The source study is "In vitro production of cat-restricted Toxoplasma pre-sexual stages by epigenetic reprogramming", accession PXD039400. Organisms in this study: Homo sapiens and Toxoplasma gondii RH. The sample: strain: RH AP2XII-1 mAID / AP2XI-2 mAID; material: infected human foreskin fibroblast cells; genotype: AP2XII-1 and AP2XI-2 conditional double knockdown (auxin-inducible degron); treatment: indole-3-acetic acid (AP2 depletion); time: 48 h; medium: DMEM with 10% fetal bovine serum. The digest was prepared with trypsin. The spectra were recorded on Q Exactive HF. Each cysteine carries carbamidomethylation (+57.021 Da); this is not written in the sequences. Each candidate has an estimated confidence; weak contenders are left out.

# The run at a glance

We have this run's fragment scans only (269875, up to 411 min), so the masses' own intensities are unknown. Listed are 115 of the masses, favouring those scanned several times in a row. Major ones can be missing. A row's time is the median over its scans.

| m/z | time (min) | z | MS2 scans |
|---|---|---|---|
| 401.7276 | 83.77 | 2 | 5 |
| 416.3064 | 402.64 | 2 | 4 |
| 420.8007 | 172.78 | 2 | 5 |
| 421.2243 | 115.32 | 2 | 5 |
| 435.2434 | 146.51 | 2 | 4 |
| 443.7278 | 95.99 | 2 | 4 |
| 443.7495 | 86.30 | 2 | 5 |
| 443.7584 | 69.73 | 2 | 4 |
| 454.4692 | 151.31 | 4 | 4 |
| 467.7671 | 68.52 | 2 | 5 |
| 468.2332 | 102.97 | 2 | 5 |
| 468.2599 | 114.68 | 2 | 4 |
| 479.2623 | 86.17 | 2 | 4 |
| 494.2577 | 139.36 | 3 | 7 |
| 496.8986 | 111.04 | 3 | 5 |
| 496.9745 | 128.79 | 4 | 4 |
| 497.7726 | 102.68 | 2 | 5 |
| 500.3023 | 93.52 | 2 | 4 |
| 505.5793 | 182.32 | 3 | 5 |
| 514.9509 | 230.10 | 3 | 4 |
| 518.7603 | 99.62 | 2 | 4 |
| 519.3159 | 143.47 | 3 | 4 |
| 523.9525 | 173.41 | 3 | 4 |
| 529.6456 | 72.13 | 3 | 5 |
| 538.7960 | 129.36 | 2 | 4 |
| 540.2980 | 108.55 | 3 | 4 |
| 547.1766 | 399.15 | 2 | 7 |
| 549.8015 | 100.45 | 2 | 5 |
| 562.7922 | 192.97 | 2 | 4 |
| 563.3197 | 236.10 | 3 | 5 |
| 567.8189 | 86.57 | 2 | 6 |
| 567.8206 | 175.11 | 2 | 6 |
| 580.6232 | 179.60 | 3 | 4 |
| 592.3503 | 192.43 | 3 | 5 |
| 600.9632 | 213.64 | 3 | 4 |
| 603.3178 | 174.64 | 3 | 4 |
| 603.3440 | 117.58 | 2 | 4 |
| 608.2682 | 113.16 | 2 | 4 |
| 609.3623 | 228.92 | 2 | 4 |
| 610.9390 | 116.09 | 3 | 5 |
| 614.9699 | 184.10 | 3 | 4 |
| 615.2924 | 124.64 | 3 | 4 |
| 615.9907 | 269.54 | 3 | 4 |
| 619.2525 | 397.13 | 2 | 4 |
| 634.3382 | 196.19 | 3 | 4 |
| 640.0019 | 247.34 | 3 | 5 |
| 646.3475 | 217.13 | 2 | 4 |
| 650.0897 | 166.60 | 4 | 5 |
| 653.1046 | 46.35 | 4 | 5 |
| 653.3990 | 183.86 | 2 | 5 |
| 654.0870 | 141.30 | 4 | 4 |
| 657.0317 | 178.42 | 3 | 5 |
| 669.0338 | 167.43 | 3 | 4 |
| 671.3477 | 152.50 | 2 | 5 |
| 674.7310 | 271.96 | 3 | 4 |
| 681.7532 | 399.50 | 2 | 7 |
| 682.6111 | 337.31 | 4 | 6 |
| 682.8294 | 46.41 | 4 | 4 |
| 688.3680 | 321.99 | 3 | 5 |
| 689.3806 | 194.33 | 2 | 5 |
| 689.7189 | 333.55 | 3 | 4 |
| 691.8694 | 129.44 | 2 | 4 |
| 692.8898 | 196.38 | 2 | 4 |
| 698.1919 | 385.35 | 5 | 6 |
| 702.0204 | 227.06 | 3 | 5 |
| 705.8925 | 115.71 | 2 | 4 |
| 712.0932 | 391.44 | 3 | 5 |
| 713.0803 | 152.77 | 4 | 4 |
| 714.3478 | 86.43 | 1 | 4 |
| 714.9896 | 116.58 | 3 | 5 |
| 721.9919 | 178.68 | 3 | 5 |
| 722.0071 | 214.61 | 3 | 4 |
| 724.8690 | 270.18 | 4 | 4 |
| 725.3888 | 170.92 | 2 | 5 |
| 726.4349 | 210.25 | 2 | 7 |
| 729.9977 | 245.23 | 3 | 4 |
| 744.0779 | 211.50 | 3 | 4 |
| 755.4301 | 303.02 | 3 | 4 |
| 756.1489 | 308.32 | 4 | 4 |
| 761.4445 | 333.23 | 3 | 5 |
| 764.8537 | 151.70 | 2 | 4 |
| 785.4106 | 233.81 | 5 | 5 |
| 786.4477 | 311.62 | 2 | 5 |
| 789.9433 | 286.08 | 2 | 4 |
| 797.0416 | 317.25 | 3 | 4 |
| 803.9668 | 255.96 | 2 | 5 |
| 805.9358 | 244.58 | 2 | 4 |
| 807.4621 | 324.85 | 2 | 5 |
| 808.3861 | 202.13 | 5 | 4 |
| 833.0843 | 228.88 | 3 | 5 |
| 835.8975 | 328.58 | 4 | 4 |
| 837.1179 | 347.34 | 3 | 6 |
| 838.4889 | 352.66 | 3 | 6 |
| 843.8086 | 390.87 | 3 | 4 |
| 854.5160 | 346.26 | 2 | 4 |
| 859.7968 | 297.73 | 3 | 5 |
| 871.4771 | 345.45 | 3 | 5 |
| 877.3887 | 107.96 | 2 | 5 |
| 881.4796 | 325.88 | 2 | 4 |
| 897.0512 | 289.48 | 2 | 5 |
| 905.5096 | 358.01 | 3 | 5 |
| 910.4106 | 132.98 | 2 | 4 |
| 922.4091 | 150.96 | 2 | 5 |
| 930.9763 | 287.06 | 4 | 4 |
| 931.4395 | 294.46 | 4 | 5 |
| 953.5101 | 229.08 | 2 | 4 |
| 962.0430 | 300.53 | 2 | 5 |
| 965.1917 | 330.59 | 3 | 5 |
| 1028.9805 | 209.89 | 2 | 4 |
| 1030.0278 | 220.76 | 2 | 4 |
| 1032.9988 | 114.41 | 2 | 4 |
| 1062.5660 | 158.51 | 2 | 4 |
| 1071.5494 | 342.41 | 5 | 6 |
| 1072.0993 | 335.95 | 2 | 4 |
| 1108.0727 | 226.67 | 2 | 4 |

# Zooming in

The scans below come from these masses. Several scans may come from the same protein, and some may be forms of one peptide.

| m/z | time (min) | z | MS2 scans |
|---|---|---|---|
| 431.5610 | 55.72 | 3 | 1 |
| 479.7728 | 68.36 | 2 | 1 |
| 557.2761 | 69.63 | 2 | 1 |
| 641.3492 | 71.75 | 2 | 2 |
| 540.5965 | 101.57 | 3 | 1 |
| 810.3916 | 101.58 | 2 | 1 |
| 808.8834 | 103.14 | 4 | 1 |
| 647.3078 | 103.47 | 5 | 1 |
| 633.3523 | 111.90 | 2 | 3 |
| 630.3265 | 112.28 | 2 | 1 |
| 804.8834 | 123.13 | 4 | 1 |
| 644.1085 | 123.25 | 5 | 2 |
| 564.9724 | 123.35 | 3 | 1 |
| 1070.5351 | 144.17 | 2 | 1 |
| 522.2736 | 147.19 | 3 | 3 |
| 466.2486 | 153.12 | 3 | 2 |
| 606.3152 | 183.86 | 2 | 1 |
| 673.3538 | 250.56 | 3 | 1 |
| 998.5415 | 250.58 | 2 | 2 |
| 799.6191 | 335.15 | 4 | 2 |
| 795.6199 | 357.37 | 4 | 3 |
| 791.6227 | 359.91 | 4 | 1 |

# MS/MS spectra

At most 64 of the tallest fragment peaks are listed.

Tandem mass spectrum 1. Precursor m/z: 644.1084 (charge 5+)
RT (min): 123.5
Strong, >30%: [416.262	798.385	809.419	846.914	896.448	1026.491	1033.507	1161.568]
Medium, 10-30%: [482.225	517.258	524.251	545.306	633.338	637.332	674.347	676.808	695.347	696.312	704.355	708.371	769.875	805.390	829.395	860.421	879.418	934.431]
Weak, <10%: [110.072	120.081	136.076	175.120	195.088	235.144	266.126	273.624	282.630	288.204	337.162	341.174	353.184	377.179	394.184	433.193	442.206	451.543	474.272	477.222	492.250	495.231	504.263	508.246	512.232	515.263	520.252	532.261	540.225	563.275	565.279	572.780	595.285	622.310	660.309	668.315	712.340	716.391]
Sequences that fit: {"GHAAGTSGGPGDHLHATPGMFVQHSTAIFSDR": 0.99}
Assignments: 110.072: immonium H, 120.081: immonium F, 175.120: y1, 195.088: b2, 266.126: b3, 282.630: b7-H2O(2+), 337.162: b4, 377.179: y3, 394.184: b5, 433.193: internal PGMF, 451.543: b15(3+), 477.222: b6-H2O, 495.231: b6, 517.258: y9(2+), 520.252: internal PGDHL, 524.251: y4, 532.261: internal PGMFV, 572.780: y10-NH3(2+), 622.310: y17(3+), 637.332: y5, 668.315: a9, 676.808: b15(2+), 695.347: y12-H2O(2+), 696.312: b9, 704.355: y12(2+), 708.371: y6, 769.875: y13(2+), 798.385: y14(2+), 809.419: y7, 846.914: y15(2+), 879.418: y8-NH3, 896.448: y8, 1033.507: y9, 1161.568: y10

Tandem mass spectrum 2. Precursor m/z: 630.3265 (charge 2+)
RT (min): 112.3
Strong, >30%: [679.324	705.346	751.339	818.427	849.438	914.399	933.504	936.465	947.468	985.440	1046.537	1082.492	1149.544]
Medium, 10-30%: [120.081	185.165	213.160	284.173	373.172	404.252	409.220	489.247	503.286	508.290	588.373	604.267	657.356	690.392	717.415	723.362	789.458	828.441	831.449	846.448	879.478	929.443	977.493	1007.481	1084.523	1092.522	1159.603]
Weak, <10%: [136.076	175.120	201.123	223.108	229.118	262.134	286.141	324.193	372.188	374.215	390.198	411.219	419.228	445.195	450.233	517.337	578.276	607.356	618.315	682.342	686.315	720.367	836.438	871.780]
Sequences that fit: {"[Gln->pyro-Glu]-QVLSGITYMHK": 0.99}
Assignments: 136.076: immonium Y, 284.173: y2, 324.193: b3, 450.233: b5-H2O, 578.276: y4, 679.324: y5, 849.438: y7, 936.465: y8

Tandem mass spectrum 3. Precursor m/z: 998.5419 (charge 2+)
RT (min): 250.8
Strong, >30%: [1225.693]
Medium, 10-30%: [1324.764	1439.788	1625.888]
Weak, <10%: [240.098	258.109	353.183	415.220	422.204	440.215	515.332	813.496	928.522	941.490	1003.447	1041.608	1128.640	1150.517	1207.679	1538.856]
Sequences that fit: {"EQISVDVPSLDNAILNIR": 0.99}
Assignments: 240.098: b2-H2O, 258.109: b2, 353.183: b3-H2O, 415.220: internal ISVD, 440.215: b4-H2O, 515.332: y4, 813.496: y7, 928.522: y8, 1041.608: y9, 1128.640: y10, 1207.679: y11-H2O, 1225.693: y11, 1324.764: y12, 1439.788: y13, 1538.856: y14, 1625.888: y15

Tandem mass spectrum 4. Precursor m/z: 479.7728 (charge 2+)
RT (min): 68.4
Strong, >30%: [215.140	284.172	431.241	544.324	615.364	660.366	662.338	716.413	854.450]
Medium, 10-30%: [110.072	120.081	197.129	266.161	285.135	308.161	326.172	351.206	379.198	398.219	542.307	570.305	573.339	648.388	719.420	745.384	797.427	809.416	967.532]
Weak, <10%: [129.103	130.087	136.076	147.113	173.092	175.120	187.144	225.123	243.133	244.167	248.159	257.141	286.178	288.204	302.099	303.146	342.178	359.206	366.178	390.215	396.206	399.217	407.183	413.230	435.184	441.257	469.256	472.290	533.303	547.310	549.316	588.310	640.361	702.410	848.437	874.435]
Sequences that fit: {"ELTAIFHK": 0.99}
Assignments: 110.072: immonium H, 120.081: immonium F, 129.103: y1-H2O, 130.087: y1-NH3, 147.113: y1, 173.092: internal TA, 215.140: a2, 225.123: b2-H2O, 243.133: b2, 257.141: internal FH-CO, 266.161: y2-H2O, 284.172: y2, 285.135: internal FH, 286.178: internal LTA, 326.172: b3-H2O, 398.219: internal IFH, 413.230: y3-H2O, 431.241: y3, 469.256: internal AIFH, 544.324: y4, 615.364: y5, 716.413: y6

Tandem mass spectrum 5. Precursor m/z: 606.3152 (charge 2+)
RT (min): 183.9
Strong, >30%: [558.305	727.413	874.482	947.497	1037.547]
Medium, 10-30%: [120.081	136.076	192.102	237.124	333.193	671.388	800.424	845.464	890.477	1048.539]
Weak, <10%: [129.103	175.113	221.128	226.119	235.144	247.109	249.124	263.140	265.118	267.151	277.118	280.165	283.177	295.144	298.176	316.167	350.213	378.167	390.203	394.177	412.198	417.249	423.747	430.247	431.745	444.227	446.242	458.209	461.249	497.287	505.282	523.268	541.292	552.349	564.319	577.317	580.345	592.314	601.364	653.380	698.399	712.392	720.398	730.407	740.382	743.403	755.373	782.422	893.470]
Sequences that fit: {"YTFELPQWK": 0.90}
Assignments: 120.081: immonium F, 129.103: y1-H2O, 136.076: immonium Y, 221.128: internal TF-CO, 226.119: internal PQ, 237.124: a2, 247.109: b2-H2O, 249.124: internal TF, 265.118: b2, 277.118: internal FE, 316.167: y2-NH3, 333.193: y2, 378.167: internal TFE, 390.203: internal FEL, 394.177: b3-H2O, 412.198: internal PQW, 444.227: y3-NH3, 461.249: y3, 558.305: y4, 671.388: y5, 782.422: y6-H2O, 800.424: y6, 947.497: y7, 1048.539: y8

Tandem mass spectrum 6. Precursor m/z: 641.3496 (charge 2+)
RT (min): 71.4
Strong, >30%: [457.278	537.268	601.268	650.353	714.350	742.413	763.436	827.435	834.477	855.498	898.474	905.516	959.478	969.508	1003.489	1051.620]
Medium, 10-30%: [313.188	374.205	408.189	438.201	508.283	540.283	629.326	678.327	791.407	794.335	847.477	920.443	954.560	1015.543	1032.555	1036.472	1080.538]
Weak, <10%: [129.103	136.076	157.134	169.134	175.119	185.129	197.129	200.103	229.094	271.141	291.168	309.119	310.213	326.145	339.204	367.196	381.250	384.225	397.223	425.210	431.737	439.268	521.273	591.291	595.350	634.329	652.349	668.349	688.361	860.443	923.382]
Sequences that fit: {"LAQAALLYM[Oxidation]GSK": 0.99}
Assignments: 129.103: y1-H2O, 136.076: immonium Y, 157.134: a2, 185.129: b2, 271.141: internal AQA, 291.168: y3, 313.188: b3, 367.196: b4-NH3, 374.205: y4-CH4SO, 384.225: b4, 438.201: y4, 537.268: y5-CH4SO, 540.283: y10-H2O(2+), 601.268: y5, 650.353: y6-CH4SO, 714.350: y6, 763.436: y7-CH4SO, 827.435: y7, 834.477: y8-CH4SO, 898.474: y8, 905.516: y9-CH4SO, 969.508: y9, 1080.538: y10-NH3

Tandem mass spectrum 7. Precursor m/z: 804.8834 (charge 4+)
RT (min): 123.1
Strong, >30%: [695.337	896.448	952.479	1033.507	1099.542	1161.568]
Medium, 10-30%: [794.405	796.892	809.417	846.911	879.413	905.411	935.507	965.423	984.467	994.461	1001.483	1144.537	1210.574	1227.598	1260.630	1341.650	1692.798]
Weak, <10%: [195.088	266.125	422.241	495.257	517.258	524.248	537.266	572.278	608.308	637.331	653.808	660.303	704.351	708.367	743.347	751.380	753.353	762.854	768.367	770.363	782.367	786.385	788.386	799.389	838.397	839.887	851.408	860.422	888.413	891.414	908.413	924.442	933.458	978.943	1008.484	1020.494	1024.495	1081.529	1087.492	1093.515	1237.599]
Same neutral mass as scan 1, at another charge and at about the same time. Recurring here: scan 1's y6, y7, y8, y9, y9(2+), y10, y12(2+) and y15(2+).
Sequences that fit: {"GHAAGTSGGPGDHLHATPGMFVQHSTAIFSDR": 0.90}
Assignments: 195.088: b2, 266.125: b3, 517.258: y9(2+), 524.248: y4, 572.278: y10-H2O(2+), 637.331: y5, 704.351: y12(2+), 708.367: y6, 751.380: y20(3+), 762.854: b17(2+), 809.417: y7, 838.397: y15-NH3(2+), 839.887: b19(2+), 846.911: y15(2+), 879.413: y8-NH3, 896.448: y8, 905.411: b20(2+), 924.442: y17-NH3(2+), 978.943: b21(2+), 984.467: y29(3+), 1001.483: y18(2+), 1033.507: y9, 1144.537: y10-NH3, 1161.568: y10, 1260.630: y11

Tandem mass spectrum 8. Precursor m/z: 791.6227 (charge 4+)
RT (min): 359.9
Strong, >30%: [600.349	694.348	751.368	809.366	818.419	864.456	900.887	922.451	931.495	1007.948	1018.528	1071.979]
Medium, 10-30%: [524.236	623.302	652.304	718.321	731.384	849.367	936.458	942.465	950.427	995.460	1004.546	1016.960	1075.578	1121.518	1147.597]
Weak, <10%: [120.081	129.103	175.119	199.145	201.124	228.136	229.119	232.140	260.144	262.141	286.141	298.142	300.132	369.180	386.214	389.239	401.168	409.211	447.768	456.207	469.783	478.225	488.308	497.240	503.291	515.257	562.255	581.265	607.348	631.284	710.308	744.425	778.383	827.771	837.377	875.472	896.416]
Sequences that fit: {"MKGQDASMLDASAVEHEVDQVLDAVDFDK": 0.99}
Assignments: 120.081: immonium F, 129.103: y1-H2O, 201.124: internal LD-CO, 228.136: internal QV, 229.119: internal LD, 260.144: b2, 262.141: y2, 286.141: internal DAV, 401.168: internal DAVD, 409.211: y3, 524.236: y4, 623.302: y5, 631.284: b6, 694.348: y6, 718.321: b7, 809.366: y7, 849.367: b8, 900.887: b17(2+), 922.451: y8, 950.427: b18(2+), 1007.948: b19(2+), 1071.979: b20(2+), 1121.518: b21(2+)

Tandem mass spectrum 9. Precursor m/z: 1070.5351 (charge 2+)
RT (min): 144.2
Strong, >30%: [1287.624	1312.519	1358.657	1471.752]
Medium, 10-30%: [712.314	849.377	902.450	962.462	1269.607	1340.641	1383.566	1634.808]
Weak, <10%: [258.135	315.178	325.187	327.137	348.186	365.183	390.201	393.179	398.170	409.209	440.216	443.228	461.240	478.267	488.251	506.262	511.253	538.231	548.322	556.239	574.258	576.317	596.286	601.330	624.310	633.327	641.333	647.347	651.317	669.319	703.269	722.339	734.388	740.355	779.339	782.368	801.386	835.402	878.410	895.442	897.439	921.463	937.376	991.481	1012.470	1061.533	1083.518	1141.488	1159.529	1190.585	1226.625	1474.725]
Sequences that fit: {"IGTAYYIAPEVLHGTYDEK": 0.99}
Assignments: 325.187: b4-H2O, 327.137: internal YY, 393.179: internal GTAY, 398.170: internal AYY, 440.216: internal YYI, 478.267: a5, 488.251: b5-H2O, 506.262: b5, 511.253: internal AYYI, 576.317: internal PEVLH, 641.333: a6, 651.317: b6-H2O, 669.319: b6, 712.314: y6, 734.388: b14-H2O(2+), 849.377: y7, 962.462: y8, 1061.533: y9, 1190.585: y10, 1269.607: y11-H2O, 1287.624: y11, 1340.641: y12-H2O, 1358.657: y12, 1471.752: y13, 1634.808: y14

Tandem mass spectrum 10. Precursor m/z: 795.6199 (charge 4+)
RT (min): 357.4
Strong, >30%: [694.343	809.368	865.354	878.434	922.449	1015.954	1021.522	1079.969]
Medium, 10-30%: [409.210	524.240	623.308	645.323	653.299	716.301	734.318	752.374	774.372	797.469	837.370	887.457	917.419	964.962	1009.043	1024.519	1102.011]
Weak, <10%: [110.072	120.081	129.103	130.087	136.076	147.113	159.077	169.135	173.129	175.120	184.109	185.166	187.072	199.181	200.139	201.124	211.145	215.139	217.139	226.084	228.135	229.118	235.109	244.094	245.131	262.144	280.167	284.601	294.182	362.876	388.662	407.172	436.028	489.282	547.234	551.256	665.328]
Relative to scan 8, this peptide measures about 15.99 Da heavier. The peaks in common include that scan's y2, y3, y4, y5, y6, y7 and y8. Moved by the same mass, divided by the ion's charge: scan 8's b7 to 734.318, b8 to 865.354, b19(2+) to 1015.954, b20(2+) to 1079.969.
Sequences that fit: {"M[Oxidation]KGQDASMLDASAVEHEVDQVLDAVDFDK": 0.98}
Assignments: 110.072: immonium H, 120.081: immonium F, 129.103: y1-H2O, 130.087: y1-NH3, 147.113: y1, 159.077: internal AS, 187.072: internal DA, 200.139: internal QV-CO, 201.124: internal LD-CO, 217.139: internal ML-CO, 228.135: internal QV, 229.118: internal LD, 244.094: internal QD, 245.131: internal ML, 262.144: y2, 409.210: y3, 524.240: y4, 547.234: b10(2+), 623.308: y5, 694.343: y6, 716.301: b7-H2O, 734.318: b7, 809.368: y7, 865.354: b8, 922.449: y8, 964.962: y17(2+), 1015.954: b19(2+), 1021.522: y9, 1079.969: b20(2+)

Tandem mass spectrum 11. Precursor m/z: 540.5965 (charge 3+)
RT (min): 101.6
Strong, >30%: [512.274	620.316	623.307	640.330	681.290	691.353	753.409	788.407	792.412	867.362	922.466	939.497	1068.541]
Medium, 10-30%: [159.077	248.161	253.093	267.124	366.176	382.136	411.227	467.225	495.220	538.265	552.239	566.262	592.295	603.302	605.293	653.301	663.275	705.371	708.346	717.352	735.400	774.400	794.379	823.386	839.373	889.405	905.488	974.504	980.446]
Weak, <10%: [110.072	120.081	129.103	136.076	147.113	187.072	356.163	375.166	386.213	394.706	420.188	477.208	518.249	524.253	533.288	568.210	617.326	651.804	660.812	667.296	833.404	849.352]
Sequences that fit: {"DALDHEWIQTYTK": 0.99}
Assignments: 110.072: immonium H, 129.103: y1-H2O, 136.076: immonium Y, 147.113: y1, 159.077: a2, 187.072: b2, 248.161: y2, 253.093: internal DH, 366.176: internal LDH, 382.136: internal DHE, 411.227: y3, 495.220: internal LDHE, 512.274: y4, 552.239: b5, 603.302: y9(2+), 623.307: y5-NH3, 640.330: y5, 651.804: y10-H2O(2+), 660.812: y10(2+), 663.275: b6-H2O, 681.290: b6, 708.346: y11-H2O(2+), 717.352: y11(2+), 735.400: y6-H2O, 753.409: y6, 839.373: a7, 849.352: b7-H2O, 867.362: b7, 922.466: y7-NH3, 939.497: y7, 980.446: b8, 1068.541: y8

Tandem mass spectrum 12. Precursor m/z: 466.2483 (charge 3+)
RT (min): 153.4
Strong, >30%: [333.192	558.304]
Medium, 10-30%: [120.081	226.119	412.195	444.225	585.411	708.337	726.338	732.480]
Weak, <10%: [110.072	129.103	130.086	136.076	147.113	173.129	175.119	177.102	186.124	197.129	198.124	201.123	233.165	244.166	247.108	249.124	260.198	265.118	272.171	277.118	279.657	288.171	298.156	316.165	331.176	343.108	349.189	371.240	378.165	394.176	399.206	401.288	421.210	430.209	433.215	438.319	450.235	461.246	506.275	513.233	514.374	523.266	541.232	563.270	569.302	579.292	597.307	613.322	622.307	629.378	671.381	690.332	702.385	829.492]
Against scan 5, the neutral mass is about 185.11 Da heavier. The peaks in common include that scan's y2, y3, y4 and y5. Shifted by that mass: scan 5's b2 to 450.235 (b4 here).
Sequences that fit: {"GKYTFELPQWK": 0.99}
Assignments: 120.081: immonium F, 129.103: y1-H2O, 130.086: y1-NH3, 136.076: immonium Y, 147.113: y1, 186.124: b2, 198.124: internal PQ-CO, 226.119: internal PQ, 247.108: internal YT-H2O, 249.124: internal TF, 265.118: internal YT, 277.118: internal FE, 279.657: y4(2+), 316.165: y2-NH3, 331.176: b3-H2O, 333.192: y2, 349.189: b3, 378.165: internal TFE, 412.195: internal PQW, 433.215: b4-NH3, 444.225: y3-NH3, 450.235: b4, 461.246: y3, 541.232: internal YTFE, 558.304: y4, 579.292: b5-H2O, 597.307: b5, 671.381: y5, 708.337: b6-H2O, 726.338: b6

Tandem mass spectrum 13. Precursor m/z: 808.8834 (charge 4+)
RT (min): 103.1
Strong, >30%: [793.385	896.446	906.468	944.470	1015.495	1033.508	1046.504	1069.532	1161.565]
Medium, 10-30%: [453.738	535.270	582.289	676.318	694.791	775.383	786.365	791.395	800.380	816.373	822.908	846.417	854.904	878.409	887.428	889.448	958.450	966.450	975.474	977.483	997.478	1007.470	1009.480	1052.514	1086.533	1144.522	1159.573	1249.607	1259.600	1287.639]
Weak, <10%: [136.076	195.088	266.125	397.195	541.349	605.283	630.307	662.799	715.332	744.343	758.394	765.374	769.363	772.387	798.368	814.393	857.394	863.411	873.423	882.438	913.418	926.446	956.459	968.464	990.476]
Compared with scan 1, the neutral mass is about 16.00 Da heavier. Recurring here: that scan's b2, b3, y8, y9 and y10. Moved by the same mass, divided by the ion's charge: that scan's y15(2+) to 854.904.
Sequences that fit: {"GHAAGTSGGPGDHLHATPGM[Oxidation]FVQHSTAIFSDR": 0.90}
Assignments: 195.088: b2, 266.125: b3, 676.318: internal PGM[Oxidation]FVQ, 769.363: y13-NH3(2+), 791.395: y7-H2O, 822.908: y15-CH4SO(2+), 846.417: y23(3+), 854.904: y15(2+), 896.446: y8, 913.418: b20(2+), 977.483: y18-CH4SO(2+), 1009.480: y18(2+), 1015.495: y9-H2O, 1033.508: y9, 1144.522: y10-NH3, 1161.565: y10

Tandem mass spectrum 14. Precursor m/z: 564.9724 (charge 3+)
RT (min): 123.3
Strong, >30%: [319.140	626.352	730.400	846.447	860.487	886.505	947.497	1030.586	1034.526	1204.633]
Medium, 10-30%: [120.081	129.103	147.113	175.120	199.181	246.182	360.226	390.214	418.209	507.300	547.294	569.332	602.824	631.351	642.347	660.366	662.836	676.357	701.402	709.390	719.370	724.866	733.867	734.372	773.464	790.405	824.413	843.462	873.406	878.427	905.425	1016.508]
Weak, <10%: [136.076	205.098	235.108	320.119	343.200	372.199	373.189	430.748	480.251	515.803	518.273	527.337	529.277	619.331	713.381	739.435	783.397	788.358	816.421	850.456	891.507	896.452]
Sequences that fit: {"IIDFGLSTHFEASKK": 0.99}
Assignments: 120.081: immonium F, 129.103: y1-H2O, 147.113: y1, 199.181: a2, 602.824: y11(2+), 676.357: y12(2+), 709.390: y6, 724.866: y13-H2O(2+), 733.867: y13(2+), 734.372: y13(2+) M+1, 790.405: y14(2+), 846.447: y7, 947.497: y8, 1016.508: y9-H2O, 1034.526: y9, 1204.633: y11

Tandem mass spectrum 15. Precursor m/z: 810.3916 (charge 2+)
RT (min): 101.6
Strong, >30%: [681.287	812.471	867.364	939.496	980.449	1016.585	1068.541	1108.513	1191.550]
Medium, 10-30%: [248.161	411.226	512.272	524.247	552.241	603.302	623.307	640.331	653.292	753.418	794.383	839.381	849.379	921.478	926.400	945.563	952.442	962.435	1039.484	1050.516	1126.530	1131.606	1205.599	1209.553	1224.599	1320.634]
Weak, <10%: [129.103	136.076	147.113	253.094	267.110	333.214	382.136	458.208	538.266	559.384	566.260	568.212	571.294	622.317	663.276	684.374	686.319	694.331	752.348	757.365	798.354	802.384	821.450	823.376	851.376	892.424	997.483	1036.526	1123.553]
Same neutral mass as scan 11, at another charge and at about the same time. Shared peaks include that scan's y2, y3, y4, y5, y6, y7, y8 and y9(2+).
Sequences that fit: {"DALDHEWIQTYTK": 0.99}
Assignments: 129.103: y1-H2O, 136.076: immonium Y, 147.113: y1, 248.161: y2, 253.094: internal DH, 267.110: internal HE, 382.136: internal DHE, 411.226: y3, 512.272: y4, 524.247: a5, 552.241: b5, 568.212: internal DHEW, 603.302: y9(2+), 622.317: y5-H2O, 623.307: y5-NH3, 640.331: y5, 653.292: a6, 663.276: b6-H2O, 681.287: b6, 753.418: y6, 867.364: b7, 921.478: y7-H2O, 939.496: y7, 962.435: b8-H2O, 980.449: b8, 1068.541: y8, 1108.513: b9, 1191.550: b10-H2O, 1205.599: y9, 1209.553: b10, 1320.634: y10
Probable co-eluting peptide: GASDSADPCTVLISVK/2 at m/z 810.40, with 333.214: y3, 559.384: y5, 1016.585: y9, 1131.606: y10

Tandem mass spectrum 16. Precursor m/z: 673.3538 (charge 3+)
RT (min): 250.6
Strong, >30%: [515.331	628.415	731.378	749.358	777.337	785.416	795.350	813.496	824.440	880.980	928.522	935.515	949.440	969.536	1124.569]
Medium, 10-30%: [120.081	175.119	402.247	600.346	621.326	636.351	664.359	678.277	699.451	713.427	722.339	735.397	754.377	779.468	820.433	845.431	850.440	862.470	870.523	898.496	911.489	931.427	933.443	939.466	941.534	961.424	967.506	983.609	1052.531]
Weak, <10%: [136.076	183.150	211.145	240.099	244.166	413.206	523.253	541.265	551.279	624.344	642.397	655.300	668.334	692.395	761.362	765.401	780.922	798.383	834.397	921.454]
Against scan 3, this peptide measures about 21.97 Da heavier. Recurring here: scan 3's y4, y7 and y8.
Sequences that fit: {"EQISVDVPSLDNAILNIR, carrying a sodium ion in place of a proton (+21.982 Da) at an undetermined site": 0.90}
Assignments: 175.119: y1, 240.099: b2-H2O, 402.247: y3, 413.206: internal PSLD, 515.331: y4, 628.415: y5, 699.451: y6, 780.922: y14(2+), 813.496: y7, 824.440: y15(2+), 880.980: y16(2+), 911.489: y8-NH3, 928.522: y8

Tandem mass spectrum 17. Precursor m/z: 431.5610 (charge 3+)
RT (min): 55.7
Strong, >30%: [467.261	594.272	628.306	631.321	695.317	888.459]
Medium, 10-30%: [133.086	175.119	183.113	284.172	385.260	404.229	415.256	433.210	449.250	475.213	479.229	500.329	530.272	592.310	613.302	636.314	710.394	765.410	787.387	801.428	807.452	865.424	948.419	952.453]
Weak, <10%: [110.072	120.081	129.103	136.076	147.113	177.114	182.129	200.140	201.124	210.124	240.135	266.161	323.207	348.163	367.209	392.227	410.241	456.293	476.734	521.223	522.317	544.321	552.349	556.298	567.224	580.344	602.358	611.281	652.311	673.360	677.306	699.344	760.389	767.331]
Sequences that fit: {"QVLSGITYM[Oxidation]HK": 0.99}
Assignments: 110.072: immonium H, 129.103: y1-H2O, 136.076: immonium Y, 147.113: y1, 200.140: a2, 210.124: b2-H2O, 266.161: y2-H2O, 284.172: y2, 323.207: b3-H2O, 348.163: y5(2+), 367.209: y3-CH4SO, 410.241: b4-H2O, 433.210: y7(2+), 467.261: b5-H2O, 476.734: y8(2+), 530.272: y4-CH4SO, 580.344: b6-H2O, 594.272: y4, 631.321: y5-CH4SO, 677.306: y5-H2O, 695.317: y5, 801.428: y7-CH4SO, 865.424: y7, 888.459: y8-CH4SO, 952.453: y8

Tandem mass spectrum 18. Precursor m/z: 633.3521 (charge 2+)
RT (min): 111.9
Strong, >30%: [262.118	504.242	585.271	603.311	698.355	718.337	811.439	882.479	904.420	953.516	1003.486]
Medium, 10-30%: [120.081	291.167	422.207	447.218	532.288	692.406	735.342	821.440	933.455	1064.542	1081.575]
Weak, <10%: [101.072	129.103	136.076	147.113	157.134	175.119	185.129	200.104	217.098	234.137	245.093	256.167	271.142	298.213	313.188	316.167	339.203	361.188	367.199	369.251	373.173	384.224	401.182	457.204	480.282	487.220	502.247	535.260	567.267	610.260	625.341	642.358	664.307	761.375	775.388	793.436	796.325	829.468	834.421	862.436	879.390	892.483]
Against scan 6, the neutral mass is about 16.00 Da lighter. The peaks in common include scan 6's b2, b3, b4 and y3. Shifted by that mass: that scan's y4 to 422.207, y5 to 585.271, y6 to 698.355, y7 to 811.439, y8 to 882.479.
Sequences that fit: {"LAQAALLYMGSK": 0.99}
Assignments: 101.072: immonium Q, 129.103: y1-H2O, 136.076: immonium Y, 147.113: y1, 157.134: a2, 185.129: b2, 200.104: internal AQ, 256.167: internal AAL, 271.142: internal AQA, 291.167: y3, 298.213: internal ALL, 313.188: b3, 367.199: b4-NH3, 369.251: internal AALL, 384.224: b4, 422.207: y4, 532.288: y10-H2O(2+), 585.271: y5, 698.355: y6, 793.436: y7-H2O, 811.439: y7, 882.479: y8, 953.516: y9, 1064.542: y10-NH3, 1081.575: y10

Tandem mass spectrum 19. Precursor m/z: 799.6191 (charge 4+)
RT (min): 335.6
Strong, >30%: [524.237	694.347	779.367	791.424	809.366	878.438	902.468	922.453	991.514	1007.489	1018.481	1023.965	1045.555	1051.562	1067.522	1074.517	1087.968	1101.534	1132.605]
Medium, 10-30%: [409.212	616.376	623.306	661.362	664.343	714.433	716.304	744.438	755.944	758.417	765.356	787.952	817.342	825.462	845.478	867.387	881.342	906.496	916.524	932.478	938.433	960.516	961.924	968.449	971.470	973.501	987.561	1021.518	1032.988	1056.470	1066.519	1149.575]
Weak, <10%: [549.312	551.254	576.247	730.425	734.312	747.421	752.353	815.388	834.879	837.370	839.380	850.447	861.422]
Against scan 10, the neutral mass is about 16.00 Da heavier. Recurring here: scan 10's b7, y3, y4, y5, y6, y7, y8 and y9. Moved by the same mass, divided by the ion's charge: scan 10's b8 to 881.342, b20(2+) to 1087.968.
Sequences that fit: {"M[Oxidation]KGQDASM[Oxidation]LDASAVEHEVDQVLDAVDFDK": 0.90}
Assignments: 409.212: y3, 524.237: y4, 576.247: b5, 623.306: y5, 694.347: y6, 716.304: b7-H2O, 734.312: b7, 809.366: y7, 815.388: y14(2+), 881.342: b8, 922.453: y8, 1021.518: y9, 1087.968: b20(2+), 1101.534: y20(2+), 1149.575: y10

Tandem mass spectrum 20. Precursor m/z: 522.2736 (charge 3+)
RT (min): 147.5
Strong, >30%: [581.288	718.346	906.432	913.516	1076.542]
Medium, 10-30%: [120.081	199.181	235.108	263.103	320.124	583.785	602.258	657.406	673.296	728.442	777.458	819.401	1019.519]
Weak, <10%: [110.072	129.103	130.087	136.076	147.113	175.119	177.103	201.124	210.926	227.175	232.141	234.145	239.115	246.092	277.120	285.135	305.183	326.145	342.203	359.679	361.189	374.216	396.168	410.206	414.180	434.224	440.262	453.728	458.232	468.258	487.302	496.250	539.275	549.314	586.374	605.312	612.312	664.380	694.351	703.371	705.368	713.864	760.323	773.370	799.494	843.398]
Relative to scan 14, this peptide measures about 128.10 Da lighter. Recurring here: that scan's y1. Shifted by that mass: scan 14's y6 to 581.288 (y5 here), y7 to 718.346 (y6 here), y8 to 819.401 (y7 here), y9 to 906.432 (y8 here), y11 to 1076.542 (y10 here).
Sequences that fit: {"IIDFGLSTHFEASK": 0.99}
Assignments: 110.072: immonium H, 120.081: immonium F, 129.103: y1-H2O, 130.087: y1-NH3, 147.113: y1, 199.181: a2, 201.124: internal LS, 227.175: b2, 234.145: y2, 235.108: internal DF-CO, 239.115: internal TH, 263.103: internal DF, 277.120: internal FE, 285.135: internal HF, 305.183: y3, 320.124: internal DFG, 326.145: internal STH, 342.203: b3, 359.679: y6(2+), 396.168: internal HFE-H2O, 410.206: y7(2+), 414.180: internal HFE, 434.224: y4, 581.288: y5, 612.312: y11(2+), 718.346: y6, 819.401: y7, 906.432: y8, 1019.519: y9, 1076.542: y10

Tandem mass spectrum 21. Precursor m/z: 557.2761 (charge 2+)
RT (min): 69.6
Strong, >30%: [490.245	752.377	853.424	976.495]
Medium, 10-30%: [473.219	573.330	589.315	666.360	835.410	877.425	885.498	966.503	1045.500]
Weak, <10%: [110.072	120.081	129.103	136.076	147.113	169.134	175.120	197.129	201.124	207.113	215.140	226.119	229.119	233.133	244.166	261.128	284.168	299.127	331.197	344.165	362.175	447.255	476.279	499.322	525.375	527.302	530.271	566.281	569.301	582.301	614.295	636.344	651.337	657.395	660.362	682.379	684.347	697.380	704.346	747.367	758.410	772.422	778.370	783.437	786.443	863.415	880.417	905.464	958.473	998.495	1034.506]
Sequences that fit: {"M[Oxidation]LTYVPSMR": 0.99}
Assignments: 136.076: immonium Y, 175.120: y1, 197.129: b2-CH4SO, 215.140: internal LT, 233.133: a2, 261.128: b2, 344.165: b3-H2O, 362.175: b3, 473.219: y4-NH3, 490.245: y4, 589.315: y5, 752.377: y6, 835.410: y7-H2O, 853.424: y7, 966.503: y8

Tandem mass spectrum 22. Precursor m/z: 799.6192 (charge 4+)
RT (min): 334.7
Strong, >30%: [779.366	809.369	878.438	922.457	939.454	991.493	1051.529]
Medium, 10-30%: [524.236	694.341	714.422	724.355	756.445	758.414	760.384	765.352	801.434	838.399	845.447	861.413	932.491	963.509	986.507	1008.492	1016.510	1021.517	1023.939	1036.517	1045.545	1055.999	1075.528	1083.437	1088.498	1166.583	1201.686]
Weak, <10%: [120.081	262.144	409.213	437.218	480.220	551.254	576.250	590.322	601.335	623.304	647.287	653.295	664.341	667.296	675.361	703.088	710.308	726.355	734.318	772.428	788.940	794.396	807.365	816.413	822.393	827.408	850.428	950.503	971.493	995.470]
The same precursor as scan 19. Recurring here: that scan's b7, y3, y4, y5, y6, y7, y8 and y9.
Sequences that fit: {"M[Oxidation]KGQDASM[Oxidation]LDASAVEHEVDQVLDAVDFDK": 0.90}
Assignments: 120.081: immonium F, 262.144: y2, 409.213: y3, 437.218: internal AVEH, 524.236: y4, 576.250: b5, 623.304: y5, 647.287: b6, 694.341: y6, 710.308: b14-H2O(2+), 734.318: b7, 809.369: y7, 922.457: y8, 1008.492: y18(2+), 1021.517: y9, 1023.939: b19(2+)

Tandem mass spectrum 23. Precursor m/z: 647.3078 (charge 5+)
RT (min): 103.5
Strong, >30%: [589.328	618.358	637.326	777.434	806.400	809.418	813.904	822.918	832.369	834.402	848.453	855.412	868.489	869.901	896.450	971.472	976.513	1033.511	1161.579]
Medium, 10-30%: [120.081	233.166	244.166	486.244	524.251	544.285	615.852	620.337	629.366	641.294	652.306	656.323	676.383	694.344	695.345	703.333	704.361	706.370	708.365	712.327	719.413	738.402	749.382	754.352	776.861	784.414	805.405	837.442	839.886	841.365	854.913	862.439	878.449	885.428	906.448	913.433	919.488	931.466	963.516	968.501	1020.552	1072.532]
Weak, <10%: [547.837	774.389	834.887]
The same neutral mass as scan 13, in a different charge state and at about the same time. Shared peaks include that scan's y8, y9, y10 and y15(2+).
Sequences that fit: {"GHAAGTSGGPGDHLHATPGM[Oxidation]FVQHSTAIFSDR": 0.90}
Assignments: 120.081: immonium F, 524.251: y4, 637.326: y5, 695.345: y12-H2O(2+), 703.333: b16-H2O(2+), 704.361: y12(2+), 708.365: y6, 712.327: b16(2+), 809.418: y7, 822.918: y15-CH4SO(2+), 832.369: b11-H2O, 839.886: b19(2+), 854.913: y15(2+), 855.412: y15(2+) M+1, 878.449: y8-H2O, 896.450: y8, 913.433: y26(3+), 1033.511: y9, 1161.579: y10

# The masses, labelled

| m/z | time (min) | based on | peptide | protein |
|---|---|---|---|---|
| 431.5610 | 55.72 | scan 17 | QVLSGITYM[Oxidation]HK | non-specific serine/threonine protein kinase (A0A125YH31) |
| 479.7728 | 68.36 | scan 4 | ELTAIFHK | non-specific serine/threonine protein kinase (A0A125YH31) |
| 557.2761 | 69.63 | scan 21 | M[Oxidation]LTYVPSMR | non-specific serine/threonine protein kinase (A0A125YH31) |
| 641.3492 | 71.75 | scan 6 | LAQAALLYM[Oxidation]GSK | non-specific serine/threonine protein kinase (A0A125YH31) |
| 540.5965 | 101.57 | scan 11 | DALDHEWIQTYTK | non-specific serine/threonine protein kinase (A0A125YH31) |
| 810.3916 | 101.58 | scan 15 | DALDHEWIQTYTK | non-specific serine/threonine protein kinase (A0A125YH31) |
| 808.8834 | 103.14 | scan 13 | GHAAGTSGGPGDHLHATPGM[Oxidation]FVQHSTAIFSDR | non-specific serine/threonine protein kinase (A0A125YH31) |
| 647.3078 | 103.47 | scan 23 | GHAAGTSGGPGDHLHATPGM[Oxidation]FVQHSTAIFSDR | non-specific serine/threonine protein kinase (A0A125YH31) |
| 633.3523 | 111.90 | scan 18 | LAQAALLYMGSK | non-specific serine/threonine protein kinase (A0A125YH31) |
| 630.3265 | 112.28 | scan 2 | [Gln->pyro-Glu]-QVLSGITYMHK | non-specific serine/threonine protein kinase (A0A125YH31) |
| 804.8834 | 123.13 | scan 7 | GHAAGTSGGPGDHLHATPGMFVQHSTAIFSDR | non-specific serine/threonine protein kinase (A0A125YH31) |
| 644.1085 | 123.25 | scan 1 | GHAAGTSGGPGDHLHATPGMFVQHSTAIFSDR | non-specific serine/threonine protein kinase (A0A125YH31) |
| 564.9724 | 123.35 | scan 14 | IIDFGLSTHFEASKK | non-specific serine/threonine protein kinase (A0A125YH31) |
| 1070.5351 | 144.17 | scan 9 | IGTAYYIAPEVLHGTYDEK | non-specific serine/threonine protein kinase (A0A125YH31) |
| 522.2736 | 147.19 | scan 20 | IIDFGLSTHFEASK | non-specific serine/threonine protein kinase (A0A125YH31) |
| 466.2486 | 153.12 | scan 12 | GKYTFELPQWK | non-specific serine/threonine protein kinase (A0A125YH31) |
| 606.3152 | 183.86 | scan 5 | YTFELPQWK | non-specific serine/threonine protein kinase (A0A125YH31) |
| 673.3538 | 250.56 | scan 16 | EQISVDVPSLDNAILNIR with a sodium ion in place of a proton (+21.982 Da); the site is not settled | non-specific serine/threonine protein kinase (A0A125YH31) |
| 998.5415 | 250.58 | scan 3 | EQISVDVPSLDNAILNIR | non-specific serine/threonine protein kinase (A0A125YH31) |
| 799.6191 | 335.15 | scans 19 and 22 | M[Oxidation]KGQDASM[Oxidation]LDASAVEHEVDQVLDAVDFDK | non-specific serine/threonine protein kinase (A0A125YH31) |
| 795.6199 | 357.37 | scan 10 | M[Oxidation]KGQDASMLDASAVEHEVDQVLDAVDFDK | non-specific serine/threonine protein kinase (A0A125YH31) |
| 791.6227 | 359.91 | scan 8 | MKGQDASMLDASAVEHEVDQVLDAVDFDK | non-specific serine/threonine protein kinase (A0A125YH31) |

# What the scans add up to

- Scans 1, 2, 3, 4, 5, 6, 7, 8, 9, 10, 11, 12, 13, 14, 15, 16, 17, 18, 19, 20, 21, 22 and 23: 13 peptides of non-specific serine/threonine protein kinase (TGVEG_301440, A0A125YH31, Toxoplasma gondii). These scans cover residues 19-50, 157-167, 193-207, 212-230, 340-350, 363-371, 376-406, 414-425, 434-441 and 465-493 of its 582 residues.